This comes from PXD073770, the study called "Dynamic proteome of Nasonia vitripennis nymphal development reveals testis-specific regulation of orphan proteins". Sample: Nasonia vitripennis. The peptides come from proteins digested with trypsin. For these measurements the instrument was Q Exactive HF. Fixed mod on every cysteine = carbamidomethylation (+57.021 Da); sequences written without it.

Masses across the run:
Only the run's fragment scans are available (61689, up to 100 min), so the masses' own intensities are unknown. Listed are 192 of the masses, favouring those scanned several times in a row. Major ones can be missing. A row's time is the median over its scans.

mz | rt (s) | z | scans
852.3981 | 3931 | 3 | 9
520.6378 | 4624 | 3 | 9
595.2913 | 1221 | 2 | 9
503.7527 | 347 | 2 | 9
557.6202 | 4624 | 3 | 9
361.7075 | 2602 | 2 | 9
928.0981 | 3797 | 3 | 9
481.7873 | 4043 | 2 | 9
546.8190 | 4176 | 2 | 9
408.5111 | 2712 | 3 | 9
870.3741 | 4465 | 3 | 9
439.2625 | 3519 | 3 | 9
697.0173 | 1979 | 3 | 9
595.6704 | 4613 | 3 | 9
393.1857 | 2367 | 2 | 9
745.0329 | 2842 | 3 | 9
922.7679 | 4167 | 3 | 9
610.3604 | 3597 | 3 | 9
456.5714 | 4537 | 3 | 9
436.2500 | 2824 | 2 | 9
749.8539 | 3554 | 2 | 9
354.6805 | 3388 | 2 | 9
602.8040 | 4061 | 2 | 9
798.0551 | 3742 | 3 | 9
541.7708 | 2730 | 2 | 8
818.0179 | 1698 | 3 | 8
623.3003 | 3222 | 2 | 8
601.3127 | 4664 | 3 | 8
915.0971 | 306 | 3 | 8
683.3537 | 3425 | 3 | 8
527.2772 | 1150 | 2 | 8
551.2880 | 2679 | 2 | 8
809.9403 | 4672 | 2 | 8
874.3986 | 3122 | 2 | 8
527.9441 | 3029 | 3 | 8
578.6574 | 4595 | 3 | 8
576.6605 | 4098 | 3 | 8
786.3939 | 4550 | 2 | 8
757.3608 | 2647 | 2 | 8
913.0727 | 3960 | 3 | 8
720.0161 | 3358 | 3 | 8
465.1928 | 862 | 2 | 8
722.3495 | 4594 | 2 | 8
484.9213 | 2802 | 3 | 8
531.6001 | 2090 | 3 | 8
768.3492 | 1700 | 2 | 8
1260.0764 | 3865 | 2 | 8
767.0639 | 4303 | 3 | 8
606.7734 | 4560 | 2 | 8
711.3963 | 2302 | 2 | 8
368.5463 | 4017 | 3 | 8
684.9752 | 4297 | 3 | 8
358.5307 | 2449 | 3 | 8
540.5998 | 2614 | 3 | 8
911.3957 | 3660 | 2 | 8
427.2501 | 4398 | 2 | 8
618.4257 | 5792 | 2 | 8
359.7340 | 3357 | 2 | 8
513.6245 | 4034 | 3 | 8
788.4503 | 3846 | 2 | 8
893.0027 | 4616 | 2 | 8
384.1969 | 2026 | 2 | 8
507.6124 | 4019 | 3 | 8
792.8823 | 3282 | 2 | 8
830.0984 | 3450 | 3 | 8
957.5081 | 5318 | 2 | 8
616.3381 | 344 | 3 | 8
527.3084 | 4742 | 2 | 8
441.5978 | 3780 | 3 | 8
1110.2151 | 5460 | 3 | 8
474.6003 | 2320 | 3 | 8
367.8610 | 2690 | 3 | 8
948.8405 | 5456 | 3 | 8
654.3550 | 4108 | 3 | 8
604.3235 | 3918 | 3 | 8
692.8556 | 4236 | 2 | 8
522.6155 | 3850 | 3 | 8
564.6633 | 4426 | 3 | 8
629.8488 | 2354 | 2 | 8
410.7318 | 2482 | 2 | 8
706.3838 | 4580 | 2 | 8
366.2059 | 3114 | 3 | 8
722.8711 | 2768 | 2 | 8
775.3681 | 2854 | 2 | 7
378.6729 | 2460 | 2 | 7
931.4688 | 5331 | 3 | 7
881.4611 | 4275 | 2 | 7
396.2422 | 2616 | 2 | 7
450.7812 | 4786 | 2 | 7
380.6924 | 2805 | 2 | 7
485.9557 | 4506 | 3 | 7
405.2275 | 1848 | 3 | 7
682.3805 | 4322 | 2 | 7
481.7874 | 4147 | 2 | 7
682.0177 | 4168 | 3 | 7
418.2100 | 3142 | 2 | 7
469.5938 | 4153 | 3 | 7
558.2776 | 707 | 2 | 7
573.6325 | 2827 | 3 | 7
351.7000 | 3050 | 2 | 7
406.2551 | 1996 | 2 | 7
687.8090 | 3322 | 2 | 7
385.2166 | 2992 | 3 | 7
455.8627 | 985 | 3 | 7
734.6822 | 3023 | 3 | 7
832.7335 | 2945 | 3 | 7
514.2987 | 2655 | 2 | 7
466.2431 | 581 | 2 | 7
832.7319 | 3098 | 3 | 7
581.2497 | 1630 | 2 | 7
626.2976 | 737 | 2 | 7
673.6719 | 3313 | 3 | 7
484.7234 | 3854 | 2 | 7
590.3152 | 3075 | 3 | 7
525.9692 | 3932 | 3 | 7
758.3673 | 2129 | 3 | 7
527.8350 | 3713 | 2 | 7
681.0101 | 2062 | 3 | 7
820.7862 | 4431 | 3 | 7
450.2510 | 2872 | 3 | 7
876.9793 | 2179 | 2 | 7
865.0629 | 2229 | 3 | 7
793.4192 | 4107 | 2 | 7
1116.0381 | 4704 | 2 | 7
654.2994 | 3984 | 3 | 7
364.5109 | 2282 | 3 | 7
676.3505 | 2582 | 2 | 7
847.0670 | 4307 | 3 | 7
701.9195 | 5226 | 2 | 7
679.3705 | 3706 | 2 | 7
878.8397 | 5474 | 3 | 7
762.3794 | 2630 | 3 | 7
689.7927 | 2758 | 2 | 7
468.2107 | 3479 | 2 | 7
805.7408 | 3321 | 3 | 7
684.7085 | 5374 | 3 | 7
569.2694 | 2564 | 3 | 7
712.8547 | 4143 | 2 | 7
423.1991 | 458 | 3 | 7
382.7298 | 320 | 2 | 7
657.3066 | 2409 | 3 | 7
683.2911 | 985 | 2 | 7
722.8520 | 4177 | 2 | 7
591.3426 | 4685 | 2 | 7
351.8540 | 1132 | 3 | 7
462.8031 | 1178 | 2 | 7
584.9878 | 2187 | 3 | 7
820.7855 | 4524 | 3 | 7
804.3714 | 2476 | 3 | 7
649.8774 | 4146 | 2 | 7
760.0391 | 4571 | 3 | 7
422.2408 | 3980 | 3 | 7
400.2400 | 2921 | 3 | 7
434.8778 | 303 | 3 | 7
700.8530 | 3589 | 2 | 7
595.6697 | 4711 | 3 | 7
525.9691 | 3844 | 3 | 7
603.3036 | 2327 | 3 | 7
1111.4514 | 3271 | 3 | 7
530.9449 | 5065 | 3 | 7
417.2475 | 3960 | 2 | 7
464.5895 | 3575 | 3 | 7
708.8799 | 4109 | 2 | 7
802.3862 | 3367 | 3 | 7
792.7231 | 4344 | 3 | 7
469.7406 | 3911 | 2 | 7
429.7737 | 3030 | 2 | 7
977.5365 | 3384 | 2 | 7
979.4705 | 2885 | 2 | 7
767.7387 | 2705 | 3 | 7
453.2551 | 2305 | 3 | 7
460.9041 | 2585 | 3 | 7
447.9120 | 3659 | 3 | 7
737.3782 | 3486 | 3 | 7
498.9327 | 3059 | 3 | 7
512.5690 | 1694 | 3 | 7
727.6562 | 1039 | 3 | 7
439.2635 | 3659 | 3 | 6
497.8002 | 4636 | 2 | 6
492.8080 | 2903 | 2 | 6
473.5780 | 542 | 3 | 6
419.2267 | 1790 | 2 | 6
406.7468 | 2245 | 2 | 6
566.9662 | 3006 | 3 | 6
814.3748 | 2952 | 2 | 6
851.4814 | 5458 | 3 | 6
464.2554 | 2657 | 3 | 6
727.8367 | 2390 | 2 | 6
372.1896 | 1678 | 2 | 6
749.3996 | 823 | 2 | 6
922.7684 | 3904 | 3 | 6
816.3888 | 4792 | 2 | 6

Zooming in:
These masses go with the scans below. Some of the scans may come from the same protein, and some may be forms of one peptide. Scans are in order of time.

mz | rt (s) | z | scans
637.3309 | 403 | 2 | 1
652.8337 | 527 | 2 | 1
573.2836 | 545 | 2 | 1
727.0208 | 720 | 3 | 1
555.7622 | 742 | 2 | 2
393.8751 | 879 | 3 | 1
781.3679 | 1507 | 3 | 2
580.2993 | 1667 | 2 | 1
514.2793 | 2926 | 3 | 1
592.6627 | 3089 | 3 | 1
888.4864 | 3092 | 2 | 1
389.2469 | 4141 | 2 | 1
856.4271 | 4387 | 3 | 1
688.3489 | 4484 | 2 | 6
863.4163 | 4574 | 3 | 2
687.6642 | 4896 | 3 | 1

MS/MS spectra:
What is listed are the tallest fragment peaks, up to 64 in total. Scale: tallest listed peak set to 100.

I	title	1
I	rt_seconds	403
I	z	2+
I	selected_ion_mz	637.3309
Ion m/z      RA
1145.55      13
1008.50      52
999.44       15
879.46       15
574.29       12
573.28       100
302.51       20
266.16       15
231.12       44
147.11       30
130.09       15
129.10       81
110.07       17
Ions assigned:
147.11	y1 +K
879.46	y7
1008.50	y8 +E
1145.55	y9 +H
573.28	y9++
266.16	b2 +KH
999.44	b8
129.10	y1-H2O
130.09	y1-NH3
110.07	immonium H
Call: KHEWESTTKK 99%
Protein: Spectrin beta chain (A0A7M7QK87)

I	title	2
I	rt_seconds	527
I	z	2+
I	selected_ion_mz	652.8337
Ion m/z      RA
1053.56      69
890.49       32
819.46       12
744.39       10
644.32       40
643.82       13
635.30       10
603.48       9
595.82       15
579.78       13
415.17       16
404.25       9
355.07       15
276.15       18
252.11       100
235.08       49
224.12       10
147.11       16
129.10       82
Ions assigned:
147.11	y1 +K
276.15	y2 +E
404.25	y3 +K
819.46	y7
890.49	y8 +A
1053.56	y9 +Y
252.11	b2 +NH
415.17	b3 +Y
579.78	b10++
129.10	y1-H2O
235.08	b2-NH3
224.12	a2
643.82	precursor-H2O++
644.32	precursor-NH3++
Call: NHYASSQIKEK 99%
Protein: Spectrin beta chain (A0A7M7QK87)

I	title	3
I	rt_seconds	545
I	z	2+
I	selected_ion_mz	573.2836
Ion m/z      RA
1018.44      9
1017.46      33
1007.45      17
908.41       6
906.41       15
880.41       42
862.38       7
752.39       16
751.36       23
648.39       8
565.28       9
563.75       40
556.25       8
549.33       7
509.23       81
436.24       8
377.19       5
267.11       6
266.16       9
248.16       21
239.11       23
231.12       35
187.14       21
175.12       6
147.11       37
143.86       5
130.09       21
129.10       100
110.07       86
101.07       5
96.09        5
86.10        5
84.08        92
Compared with scan 1, this peptide measures about 128.09 Da lighter. The peaks in common include scan 1's b2 and y1. Shifted by that mass, divided by the ion's charge: scan 1's y7 to 751.36 (y6 here), y8 to 880.41 (y7 here), y9 to 1017.46 (y8 here), y9++ to 509.23 (y8++ here).
Ions assigned:
147.11	y1 +K
248.16	y2 +T
436.24	y4 +ST
565.28	y5 +E
751.36	y6 +W
880.41	y7 +E
1017.46	y8 +H
509.23	y8++
266.16	b2 +KH
129.10	y1-H2O
130.09	y1-NH3
862.38	y7-H2O
377.19	b3-H2O
239.11	int. HE-CO
267.11	int. HE
84.08	immonium K-NH3
110.07	immonium H
Call: KHEWESTTK 99%
Protein: Spectrin beta chain (A0A7M7QK87)

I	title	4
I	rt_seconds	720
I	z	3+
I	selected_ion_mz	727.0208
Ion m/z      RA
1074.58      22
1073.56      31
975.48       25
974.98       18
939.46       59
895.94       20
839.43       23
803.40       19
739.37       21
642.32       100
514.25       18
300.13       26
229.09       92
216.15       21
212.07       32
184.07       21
Ions assigned:
1073.56	y10
739.37	y14++
803.40	y15++ +Q
895.94	y17++ +NA
939.46	y18++ +S
974.98	y19++ +A
229.09	b2 +NN
300.13	b3 +A
212.07	b2-NH3
975.48	y19++ 13C
Call: NNASNAQTTTTPVKNENGTSK at M+2 90%
Protein: DDB1- and CUL4-associated factor 1 (A0A7M7H9N5)

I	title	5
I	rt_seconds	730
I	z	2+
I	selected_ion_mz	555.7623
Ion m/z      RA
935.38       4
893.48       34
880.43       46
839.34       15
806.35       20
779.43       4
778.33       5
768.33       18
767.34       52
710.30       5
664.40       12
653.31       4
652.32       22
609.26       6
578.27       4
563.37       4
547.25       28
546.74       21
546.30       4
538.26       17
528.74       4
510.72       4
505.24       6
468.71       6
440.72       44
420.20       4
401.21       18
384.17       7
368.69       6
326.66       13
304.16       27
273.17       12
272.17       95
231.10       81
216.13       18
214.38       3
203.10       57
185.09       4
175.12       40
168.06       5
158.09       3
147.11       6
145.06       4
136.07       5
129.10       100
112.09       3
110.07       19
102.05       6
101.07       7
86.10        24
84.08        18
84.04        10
Ions assigned:
175.12	y1 +R
272.17	y2 +P
401.21	y3 +E
652.32	y5 +NH
326.66	y5++
767.34	y6 +D
384.17	y6++
880.43	y7 +I
440.72	y7++
505.24	y8++ +E
231.10	b2 +TE
710.30	b6
839.34	b7 +E
468.71	b8++ +P
158.09	y1-NH3
203.10	a2
547.25	precursor-NH3++
84.04	immonium E-H2O
86.10	immonium L/I
102.05	immonium E
110.07	immonium H
112.09	immonium R-NH3
Call: TEIDNHEPR 99%
Protein: Spectrin beta chain (A0A7M7QK87)

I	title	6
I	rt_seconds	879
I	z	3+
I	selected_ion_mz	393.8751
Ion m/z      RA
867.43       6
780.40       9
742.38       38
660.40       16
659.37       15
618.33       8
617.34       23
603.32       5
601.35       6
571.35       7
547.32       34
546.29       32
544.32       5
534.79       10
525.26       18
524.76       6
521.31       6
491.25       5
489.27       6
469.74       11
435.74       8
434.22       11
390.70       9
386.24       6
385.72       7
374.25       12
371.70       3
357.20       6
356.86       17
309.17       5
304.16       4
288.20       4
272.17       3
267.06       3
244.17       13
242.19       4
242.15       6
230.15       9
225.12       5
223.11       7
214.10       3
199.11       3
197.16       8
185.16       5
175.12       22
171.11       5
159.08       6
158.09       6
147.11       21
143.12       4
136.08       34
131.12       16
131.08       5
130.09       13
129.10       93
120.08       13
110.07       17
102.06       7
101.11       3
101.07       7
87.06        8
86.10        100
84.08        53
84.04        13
Ions assigned:
175.12	y1 +R
374.25	y3 +KA
489.27	y4 +D
546.29	y5 +G
617.34	y6 +A
309.17	y6++
780.40	y7 +Y
390.70	y7++
867.43	y8 +S
434.22	y8++
469.74	y9++ +A
242.15	b2 +LQ
158.09	y1-NH3
524.76	y10-H2O++
525.26	y10-NH3++
225.12	b2-NH3
84.04	immonium Q-NH3
84.08	immonium K-NH3
86.10	immonium L/I
101.07	immonium Q
101.11	immonium K
136.08	immonium Y
Call: LQASYAGDKAR 99%
Protein: Spectrin beta chain (A0A7M7QK87)

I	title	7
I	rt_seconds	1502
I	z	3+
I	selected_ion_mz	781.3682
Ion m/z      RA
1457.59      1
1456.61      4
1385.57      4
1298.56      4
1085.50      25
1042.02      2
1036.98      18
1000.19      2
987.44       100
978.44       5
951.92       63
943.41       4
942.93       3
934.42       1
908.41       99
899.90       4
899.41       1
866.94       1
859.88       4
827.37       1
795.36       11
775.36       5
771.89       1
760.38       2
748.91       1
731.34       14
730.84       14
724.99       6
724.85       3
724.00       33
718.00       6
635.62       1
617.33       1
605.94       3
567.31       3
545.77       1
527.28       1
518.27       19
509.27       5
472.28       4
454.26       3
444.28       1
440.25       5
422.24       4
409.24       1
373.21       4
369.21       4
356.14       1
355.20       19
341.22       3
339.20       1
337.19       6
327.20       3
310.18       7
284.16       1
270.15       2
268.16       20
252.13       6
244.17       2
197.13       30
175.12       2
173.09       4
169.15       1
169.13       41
Ions assigned:
175.12	y1 +R
518.27	y5
934.42	y9
545.77	y10++ +R
730.84	y14++
795.36	y15++ +E
859.88	y16++ +E
908.41	y17++ +P
951.92	y18++ +S
987.44	y19++ +A
1036.98	y20++ +V
1085.50	y21++ +P
724.00	y21+++
173.09	b2 +AT
270.15	b3 +P
369.21	b4 +V
440.25	b5 +A
527.28	b6 +S
899.90	y17-NH3++
942.93	y18-H2O++
943.41	y18-NH3++
978.44	y19-H2O++
252.13	b3-H2O
422.24	b5-H2O
509.27	b6-H2O
341.22	a4
775.36	precursor-H2O+++
169.13	int. PV-CO
197.13	int. PV
268.16	int. PVA
355.20	int. PVAS
356.14	int. PEE
731.34	y14++ 13C
Call: ATPVASPEEPSGERAETDGAQSR 99%
Protein: Spectrin beta chain (A0A7M7QK87)

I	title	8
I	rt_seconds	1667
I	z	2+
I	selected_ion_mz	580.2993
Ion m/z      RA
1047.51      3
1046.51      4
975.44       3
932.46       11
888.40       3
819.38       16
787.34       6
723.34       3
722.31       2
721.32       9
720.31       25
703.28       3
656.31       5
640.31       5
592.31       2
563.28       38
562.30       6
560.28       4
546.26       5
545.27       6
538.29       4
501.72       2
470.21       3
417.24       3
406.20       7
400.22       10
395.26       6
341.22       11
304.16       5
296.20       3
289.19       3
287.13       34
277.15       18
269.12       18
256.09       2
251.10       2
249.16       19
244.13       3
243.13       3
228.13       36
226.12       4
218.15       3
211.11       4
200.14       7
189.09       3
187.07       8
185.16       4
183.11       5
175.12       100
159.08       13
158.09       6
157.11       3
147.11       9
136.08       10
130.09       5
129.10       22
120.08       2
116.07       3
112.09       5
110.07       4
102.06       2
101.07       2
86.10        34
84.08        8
Ions assigned:
147.11	y1 +K
560.28	y5
720.31	y6 +C
819.38	y7 +V
932.46	y8 +L
228.13	b2 +IN
341.22	b3 +L
129.10	y1-H2O
130.09	y1-NH3
703.28	y6-NH3
211.11	b2-NH3
200.14	a2
84.08	immonium K-NH3
86.10	immonium L/I
101.07	immonium Q
Call: INLVCNNGQK 99%
Protein: Spectrin beta chain (A0A7M7QK87)
Further peaks fit a co-eluting peptide: DASTM(ox)GYMAAK [z=2] - b2 187.07, y2 218.15, y3 289.19, y6 640.31, y7 787.34, y8 888.40

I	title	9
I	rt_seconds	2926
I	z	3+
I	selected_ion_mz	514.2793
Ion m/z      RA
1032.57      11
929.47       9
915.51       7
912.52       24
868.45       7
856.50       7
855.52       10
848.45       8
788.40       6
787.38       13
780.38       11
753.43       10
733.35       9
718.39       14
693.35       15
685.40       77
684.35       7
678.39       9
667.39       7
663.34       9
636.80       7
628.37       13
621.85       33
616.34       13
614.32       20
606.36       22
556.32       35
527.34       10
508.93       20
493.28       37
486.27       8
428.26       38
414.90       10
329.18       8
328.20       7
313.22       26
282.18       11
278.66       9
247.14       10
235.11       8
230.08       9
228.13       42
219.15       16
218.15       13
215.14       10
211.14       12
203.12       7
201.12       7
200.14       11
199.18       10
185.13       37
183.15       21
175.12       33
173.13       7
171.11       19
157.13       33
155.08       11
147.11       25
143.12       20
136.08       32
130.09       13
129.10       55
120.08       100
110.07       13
Ions assigned:
147.11	y1 +K
218.15	y2 +A
493.28	y4 +FQ
247.14	y4++
606.36	y5 +L
753.43	y6 +F
868.45	y7 +D
129.10	y1-H2O
130.09	y1-NH3
200.14	y2-H2O
201.12	y2-NH3
328.20	y3-H2O
329.18	y3-NH3
211.14	b2-NH3
120.08	immonium F
Call: VKTQSGADFLFQAK at M+1 90%
Protein: Spectrin beta chain (A0A7M7QK87)

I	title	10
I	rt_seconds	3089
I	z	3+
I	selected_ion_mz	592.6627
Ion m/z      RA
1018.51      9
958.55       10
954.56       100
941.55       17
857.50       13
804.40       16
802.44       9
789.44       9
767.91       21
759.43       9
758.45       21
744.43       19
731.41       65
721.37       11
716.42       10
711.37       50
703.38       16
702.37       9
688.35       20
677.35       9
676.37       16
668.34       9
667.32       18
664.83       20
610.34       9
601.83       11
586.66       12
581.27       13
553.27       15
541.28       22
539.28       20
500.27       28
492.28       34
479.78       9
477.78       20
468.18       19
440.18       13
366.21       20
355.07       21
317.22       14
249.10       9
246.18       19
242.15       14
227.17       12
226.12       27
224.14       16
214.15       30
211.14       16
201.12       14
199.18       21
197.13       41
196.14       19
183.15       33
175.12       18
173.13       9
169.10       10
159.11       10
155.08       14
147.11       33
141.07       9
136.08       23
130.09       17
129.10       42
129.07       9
Ions assigned:
147.11	y1 +K
246.18	y2 +V
317.22	y3 +A
159.11	y3++
744.43	y7
857.50	y8 +L
954.56	y9 +P
477.78	y9++
610.34	y11++ +QH
711.37	y13++ +SD
767.91	y14++ +I
242.15	b2 +QL
129.10	y1-H2O
130.09	y1-NH3
601.83	y11-NH3++
702.37	y13-H2O++
224.14	b2-H2O
539.28	b5-H2O
804.40	b7-H2O
664.83	b12-H2O++
721.37	b13-H2O++
214.15	a2
586.66	precursor-H2O+++
468.18	int. SDQH
Call: QLISDQHPLADQIAVK 99%
Protein: Spectrin beta chain (A0A7M7QK87)

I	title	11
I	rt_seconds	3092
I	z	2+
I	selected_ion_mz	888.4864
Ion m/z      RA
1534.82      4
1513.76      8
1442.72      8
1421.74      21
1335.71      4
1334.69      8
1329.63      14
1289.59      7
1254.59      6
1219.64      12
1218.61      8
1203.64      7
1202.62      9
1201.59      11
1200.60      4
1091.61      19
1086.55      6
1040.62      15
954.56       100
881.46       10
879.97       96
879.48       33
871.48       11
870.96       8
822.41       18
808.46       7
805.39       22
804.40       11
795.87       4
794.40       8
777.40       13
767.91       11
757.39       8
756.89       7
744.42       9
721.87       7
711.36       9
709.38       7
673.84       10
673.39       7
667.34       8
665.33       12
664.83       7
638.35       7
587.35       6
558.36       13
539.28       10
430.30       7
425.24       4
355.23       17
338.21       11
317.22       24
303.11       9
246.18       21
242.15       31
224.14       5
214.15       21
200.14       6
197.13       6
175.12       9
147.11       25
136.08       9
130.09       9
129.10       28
The same neutral mass as scan 10, in a different charge state and at about the same time. Recurring here: that scan's b2, y1, y2, y3, y7, y9, y13++ and y14++.
Ions assigned:
147.11	y1 +K
246.18	y2 +V
317.22	y3 +A
430.30	y4 +I
558.36	y5 +Q
673.39	y6 +D
744.42	y7 +A
954.56	y9 +PL
1091.61	y10 +H
1334.69	y12 +DQ
1421.74	y13 +S
711.36	y13++
1534.82	y14 +I
767.91	y14++
242.15	b2 +QL
355.23	b3 +I
822.41	b7
1218.61	b11
673.84	b12++ +Q
129.10	y1-H2O
130.09	y1-NH3
224.14	b2-H2O
338.21	b3-NH3
425.24	b4-NH3
539.28	b5-H2O
667.34	b6-H2O
804.40	b7-H2O
805.39	b7-NH3
1086.55	b10-NH3
1200.60	b11-H2O
1201.59	b11-NH3
1329.63	b12-NH3
664.83	b12-H2O++
665.33	b12-NH3++
1442.72	b13-NH3
721.87	b13-NH3++
1513.76	b14-NH3
756.89	b14-H2O++
757.39	b14-NH3++
214.15	a2
879.48	precursor-H2O++
879.97	precursor-NH3++
638.35	int. PLADQI
Call: QLISDQHPLADQIAVK 99%
Protein: Spectrin beta chain (A0A7M7QK87)

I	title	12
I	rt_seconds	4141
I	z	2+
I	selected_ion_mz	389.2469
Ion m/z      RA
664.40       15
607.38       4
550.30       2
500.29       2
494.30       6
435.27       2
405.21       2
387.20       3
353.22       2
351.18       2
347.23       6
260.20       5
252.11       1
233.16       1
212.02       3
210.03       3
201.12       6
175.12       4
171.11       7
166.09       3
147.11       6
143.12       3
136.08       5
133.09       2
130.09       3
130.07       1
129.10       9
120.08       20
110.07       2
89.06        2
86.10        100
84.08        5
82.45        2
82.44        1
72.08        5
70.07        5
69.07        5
Ions assigned:
147.11	y1 +K
260.20	y2 +L
347.23	y3 +S
494.30	y4 +F
607.38	y5 +L
664.40	y6 +G
171.11	b2 +IG
129.10	y1-H2O
130.09	y1-NH3
500.29	b5-H2O
143.12	a2
201.12	int. SL
405.21	int. GLFS
84.08	immonium K-NH3
86.10	immonium L/I
120.08	immonium F
Call: IGLFSLK 99%
Protein: Guanine nucleotide-binding protein subunit beta-like protein 1 (100679284, A0A7M7QIS4)

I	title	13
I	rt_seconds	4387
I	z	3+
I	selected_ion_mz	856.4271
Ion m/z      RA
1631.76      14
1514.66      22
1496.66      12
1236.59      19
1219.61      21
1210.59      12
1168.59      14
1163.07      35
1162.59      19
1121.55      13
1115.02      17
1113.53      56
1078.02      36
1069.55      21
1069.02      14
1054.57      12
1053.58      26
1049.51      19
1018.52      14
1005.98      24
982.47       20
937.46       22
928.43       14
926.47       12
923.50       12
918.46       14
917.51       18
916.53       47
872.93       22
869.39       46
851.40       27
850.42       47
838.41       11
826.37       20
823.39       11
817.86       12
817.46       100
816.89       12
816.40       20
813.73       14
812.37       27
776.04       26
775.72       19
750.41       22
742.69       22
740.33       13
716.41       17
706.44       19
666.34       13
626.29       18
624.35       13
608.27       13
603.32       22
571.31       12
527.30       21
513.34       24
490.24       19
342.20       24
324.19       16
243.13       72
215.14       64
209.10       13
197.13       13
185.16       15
Ions assigned:
490.24	y3 +WER
603.32	y4 +L
716.41	y5 +L
817.46	y6 +T
916.53	y7 +V
1053.58	y8 +H
527.30	y8++
1168.59	y9 +D
666.34	y10++ +Y
1631.76	y13 +GQD
816.40	y13++
872.93	y14++ +L
937.46	y15++ +E
1005.98	y16++ +H
1049.51	y17++ +S
1078.02	y18++ +G
1113.53	y19++ +A
742.69	y19+++
1163.07	y20++ +V
775.72	y20+++
1219.61	y21++ +L
243.13	b2 +EL
342.20	b3 +V
823.39	b8
1121.55	b11 +LGQ
1236.59	b12 +D
1514.66	b14 +YD
826.37	b15++ +H
928.43	y15-H2O++
1069.02	y18-H2O++
1210.59	y21-H2O++
324.19	b3-H2O
918.46	b9-H2O
1496.66	b14-H2O
817.86	b15-NH3++
215.14	a2
850.42	precursor-H2O+++
Call: ELVAGSHELGQDYDHVTLLWER 90%
Protein: Spectrin beta chain (A0A7M7QK87)

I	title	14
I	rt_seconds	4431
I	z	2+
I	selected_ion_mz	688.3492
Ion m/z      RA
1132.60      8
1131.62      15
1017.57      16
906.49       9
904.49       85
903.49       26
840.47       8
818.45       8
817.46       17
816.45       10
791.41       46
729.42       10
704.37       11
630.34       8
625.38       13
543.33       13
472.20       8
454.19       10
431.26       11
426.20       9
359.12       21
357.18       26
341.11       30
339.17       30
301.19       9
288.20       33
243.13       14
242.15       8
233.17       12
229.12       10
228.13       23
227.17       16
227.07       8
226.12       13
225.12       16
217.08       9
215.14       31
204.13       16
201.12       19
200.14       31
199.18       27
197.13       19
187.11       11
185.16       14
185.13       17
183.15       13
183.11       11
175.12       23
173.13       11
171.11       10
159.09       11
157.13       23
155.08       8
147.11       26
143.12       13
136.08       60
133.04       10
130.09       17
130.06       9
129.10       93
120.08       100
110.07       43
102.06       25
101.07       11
Ions assigned:
147.11	y1 +K
204.13	y2 +G
431.26	y4 +NL
704.37	y6 +CI
791.41	y7 +S
904.49	y8 +L
1017.57	y9 +L
1131.62	y10 +N
359.12	b3 +EDN
472.20	b4 +L
129.10	y1-H2O
130.09	y1-NH3
187.11	y2-NH3
227.07	b2-H2O
341.11	b3-H2O
454.19	b4-H2O
102.06	a1
217.08	a2
133.04	immonium C(cam)
Call: EDNLLSCINLGK 99%
Protein: Spectrin beta chain (A0A7M7QK87)

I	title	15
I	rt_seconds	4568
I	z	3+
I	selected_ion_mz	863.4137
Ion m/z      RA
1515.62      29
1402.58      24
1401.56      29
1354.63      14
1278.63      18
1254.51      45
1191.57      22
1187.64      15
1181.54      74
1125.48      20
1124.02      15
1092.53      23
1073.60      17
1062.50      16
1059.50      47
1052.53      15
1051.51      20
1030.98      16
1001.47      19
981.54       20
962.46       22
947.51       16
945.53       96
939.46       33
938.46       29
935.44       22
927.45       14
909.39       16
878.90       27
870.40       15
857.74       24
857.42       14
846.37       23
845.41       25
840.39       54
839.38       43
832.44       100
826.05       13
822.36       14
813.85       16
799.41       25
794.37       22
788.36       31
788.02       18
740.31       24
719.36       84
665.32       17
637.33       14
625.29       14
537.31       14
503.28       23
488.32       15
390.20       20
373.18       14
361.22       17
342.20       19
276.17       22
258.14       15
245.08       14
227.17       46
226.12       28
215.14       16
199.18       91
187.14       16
Ions assigned:
390.20	y3 +NEK
503.28	y4 +L
719.36	y6 +SE
832.44	y7 +I
945.53	y8 +L
1073.60	y9 +K
537.31	y9++
1187.64	y10 +N
962.46	y16++
1030.98	y17++ +H
1059.50	y18++ +G
1124.02	y19++ +E
1181.54	y20++ +D
788.02	y20+++
227.17	b2 +LI
342.20	b3 +D
665.32	b6 +EGH
794.37	b7 +E
909.39	b8 +D
1125.48	b10 +SE
1254.51	b11 +E
1401.56	b12 +F
1515.62	b13 +N
822.36	b14++ +K
878.90	b15++ +L
935.44	b16++ +I
258.14	y2-H2O
373.18	y3-NH3
813.85	b14-NH3++
870.40	b15-NH3++
199.18	a2
637.33	a6
857.42	precursor-H2O+++
857.74	precursor-NH3+++
245.08	int. DE
788.36	y20+++ 13C
Call: LIDEGHEDSEEFNKLISELNEK 99%
Protein: Spectrin beta chain (A0A7M7QK87)

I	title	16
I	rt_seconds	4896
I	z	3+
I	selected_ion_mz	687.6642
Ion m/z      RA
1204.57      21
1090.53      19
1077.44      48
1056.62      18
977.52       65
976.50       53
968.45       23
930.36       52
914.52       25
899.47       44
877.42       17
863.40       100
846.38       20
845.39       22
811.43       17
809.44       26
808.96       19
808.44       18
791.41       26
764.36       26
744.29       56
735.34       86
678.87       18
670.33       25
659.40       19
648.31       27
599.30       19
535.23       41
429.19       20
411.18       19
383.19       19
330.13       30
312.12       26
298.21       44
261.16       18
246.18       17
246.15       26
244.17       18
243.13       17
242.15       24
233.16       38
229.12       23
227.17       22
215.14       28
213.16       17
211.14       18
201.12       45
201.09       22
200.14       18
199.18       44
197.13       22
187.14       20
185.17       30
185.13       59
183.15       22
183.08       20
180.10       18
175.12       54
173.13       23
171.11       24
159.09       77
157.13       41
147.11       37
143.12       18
Ions assigned:
175.12	y1 +R
246.15	y2 +A
535.23	y4 +CE
648.31	y5 +L
735.34	y6 +S
863.40	y7 +Q
1090.53	y9 +NL
1204.57	y10 +N
201.09	b2 +EA
330.13	b3 +E
429.19	b4 +V
599.30	b6 +VA
845.39	y7-H2O
846.38	y7-NH3
183.08	b2-H2O
312.12	b3-H2O
411.18	b4-H2O
242.15	int. VAA
159.09	immonium W
Call: EAEVVAAWNNLQSLCEAR at M+1 90%; or EAEVVAAWN(deam)NLQSLCEAR 10%
The extra dalton could be deamidation or an isotope peak.
Protein: Spectrin beta chain (A0A7M7QK87)

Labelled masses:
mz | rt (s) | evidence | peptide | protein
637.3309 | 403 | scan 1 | KHEWESTTKK | Spectrin beta chain (A0A7M7QK87)
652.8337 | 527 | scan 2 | NHYASSQIKEK | Spectrin beta chain (A0A7M7QK87)
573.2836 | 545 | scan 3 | KHEWESTTK | Spectrin beta chain (A0A7M7QK87)
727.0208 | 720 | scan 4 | NNASNAQTTTTPVKNENGTSK at M+2 | DDB1- and CUL4-associated factor 1 (A0A7M7H9N5)
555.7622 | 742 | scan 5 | TEIDNHEPR | Spectrin beta chain (A0A7M7QK87)
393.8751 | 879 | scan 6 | LQASYAGDKAR | Spectrin beta chain (A0A7M7QK87)
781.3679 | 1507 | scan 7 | ATPVASPEEPSGERAETDGAQSR | Spectrin beta chain (A0A7M7QK87)
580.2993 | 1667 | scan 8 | INLVCNNGQK | Spectrin beta chain (A0A7M7QK87)
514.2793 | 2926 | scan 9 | VKTQSGADFLFQAK at M+1 | Spectrin beta chain (A0A7M7QK87)
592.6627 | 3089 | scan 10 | QLISDQHPLADQIAVK | Spectrin beta chain (A0A7M7QK87)
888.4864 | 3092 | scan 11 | QLISDQHPLADQIAVK | Spectrin beta chain (A0A7M7QK87)
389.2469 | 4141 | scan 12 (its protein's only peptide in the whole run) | IGLFSLK | Guanine nucleotide-binding protein subunit beta-like protein 1 (A0A7M7QIS4) (rests on one peptide)
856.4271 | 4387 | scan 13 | ELVAGSHELGQDYDHVTLLWER | Spectrin beta chain (A0A7M7QK87)
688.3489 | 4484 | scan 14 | EDNLLSCINLGK | Spectrin beta chain (A0A7M7QK87)
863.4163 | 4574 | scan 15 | LIDEGHEDSEEFNKLISELNEK | Spectrin beta chain (A0A7M7QK87)
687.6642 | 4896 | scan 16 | EAEVVAAWNNLQSLCEAR at M+1 | Spectrin beta chain (A0A7M7QK87)

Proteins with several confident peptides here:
- Scans 1, 2, 3, 5, 6, 7, 8, 9, 10, 11, 13, 14, 15 and 16: 13 peptides of Spectrin beta chain (A0A7M7QK87). These scans cover residues 1532-1572, 1656-1671, 1717-1738, 1869-1879, 1885-1902, 1963-1974, 1980-1990, 2115-2137, 2179-2188 and 2251-2264 of its 2313 residues.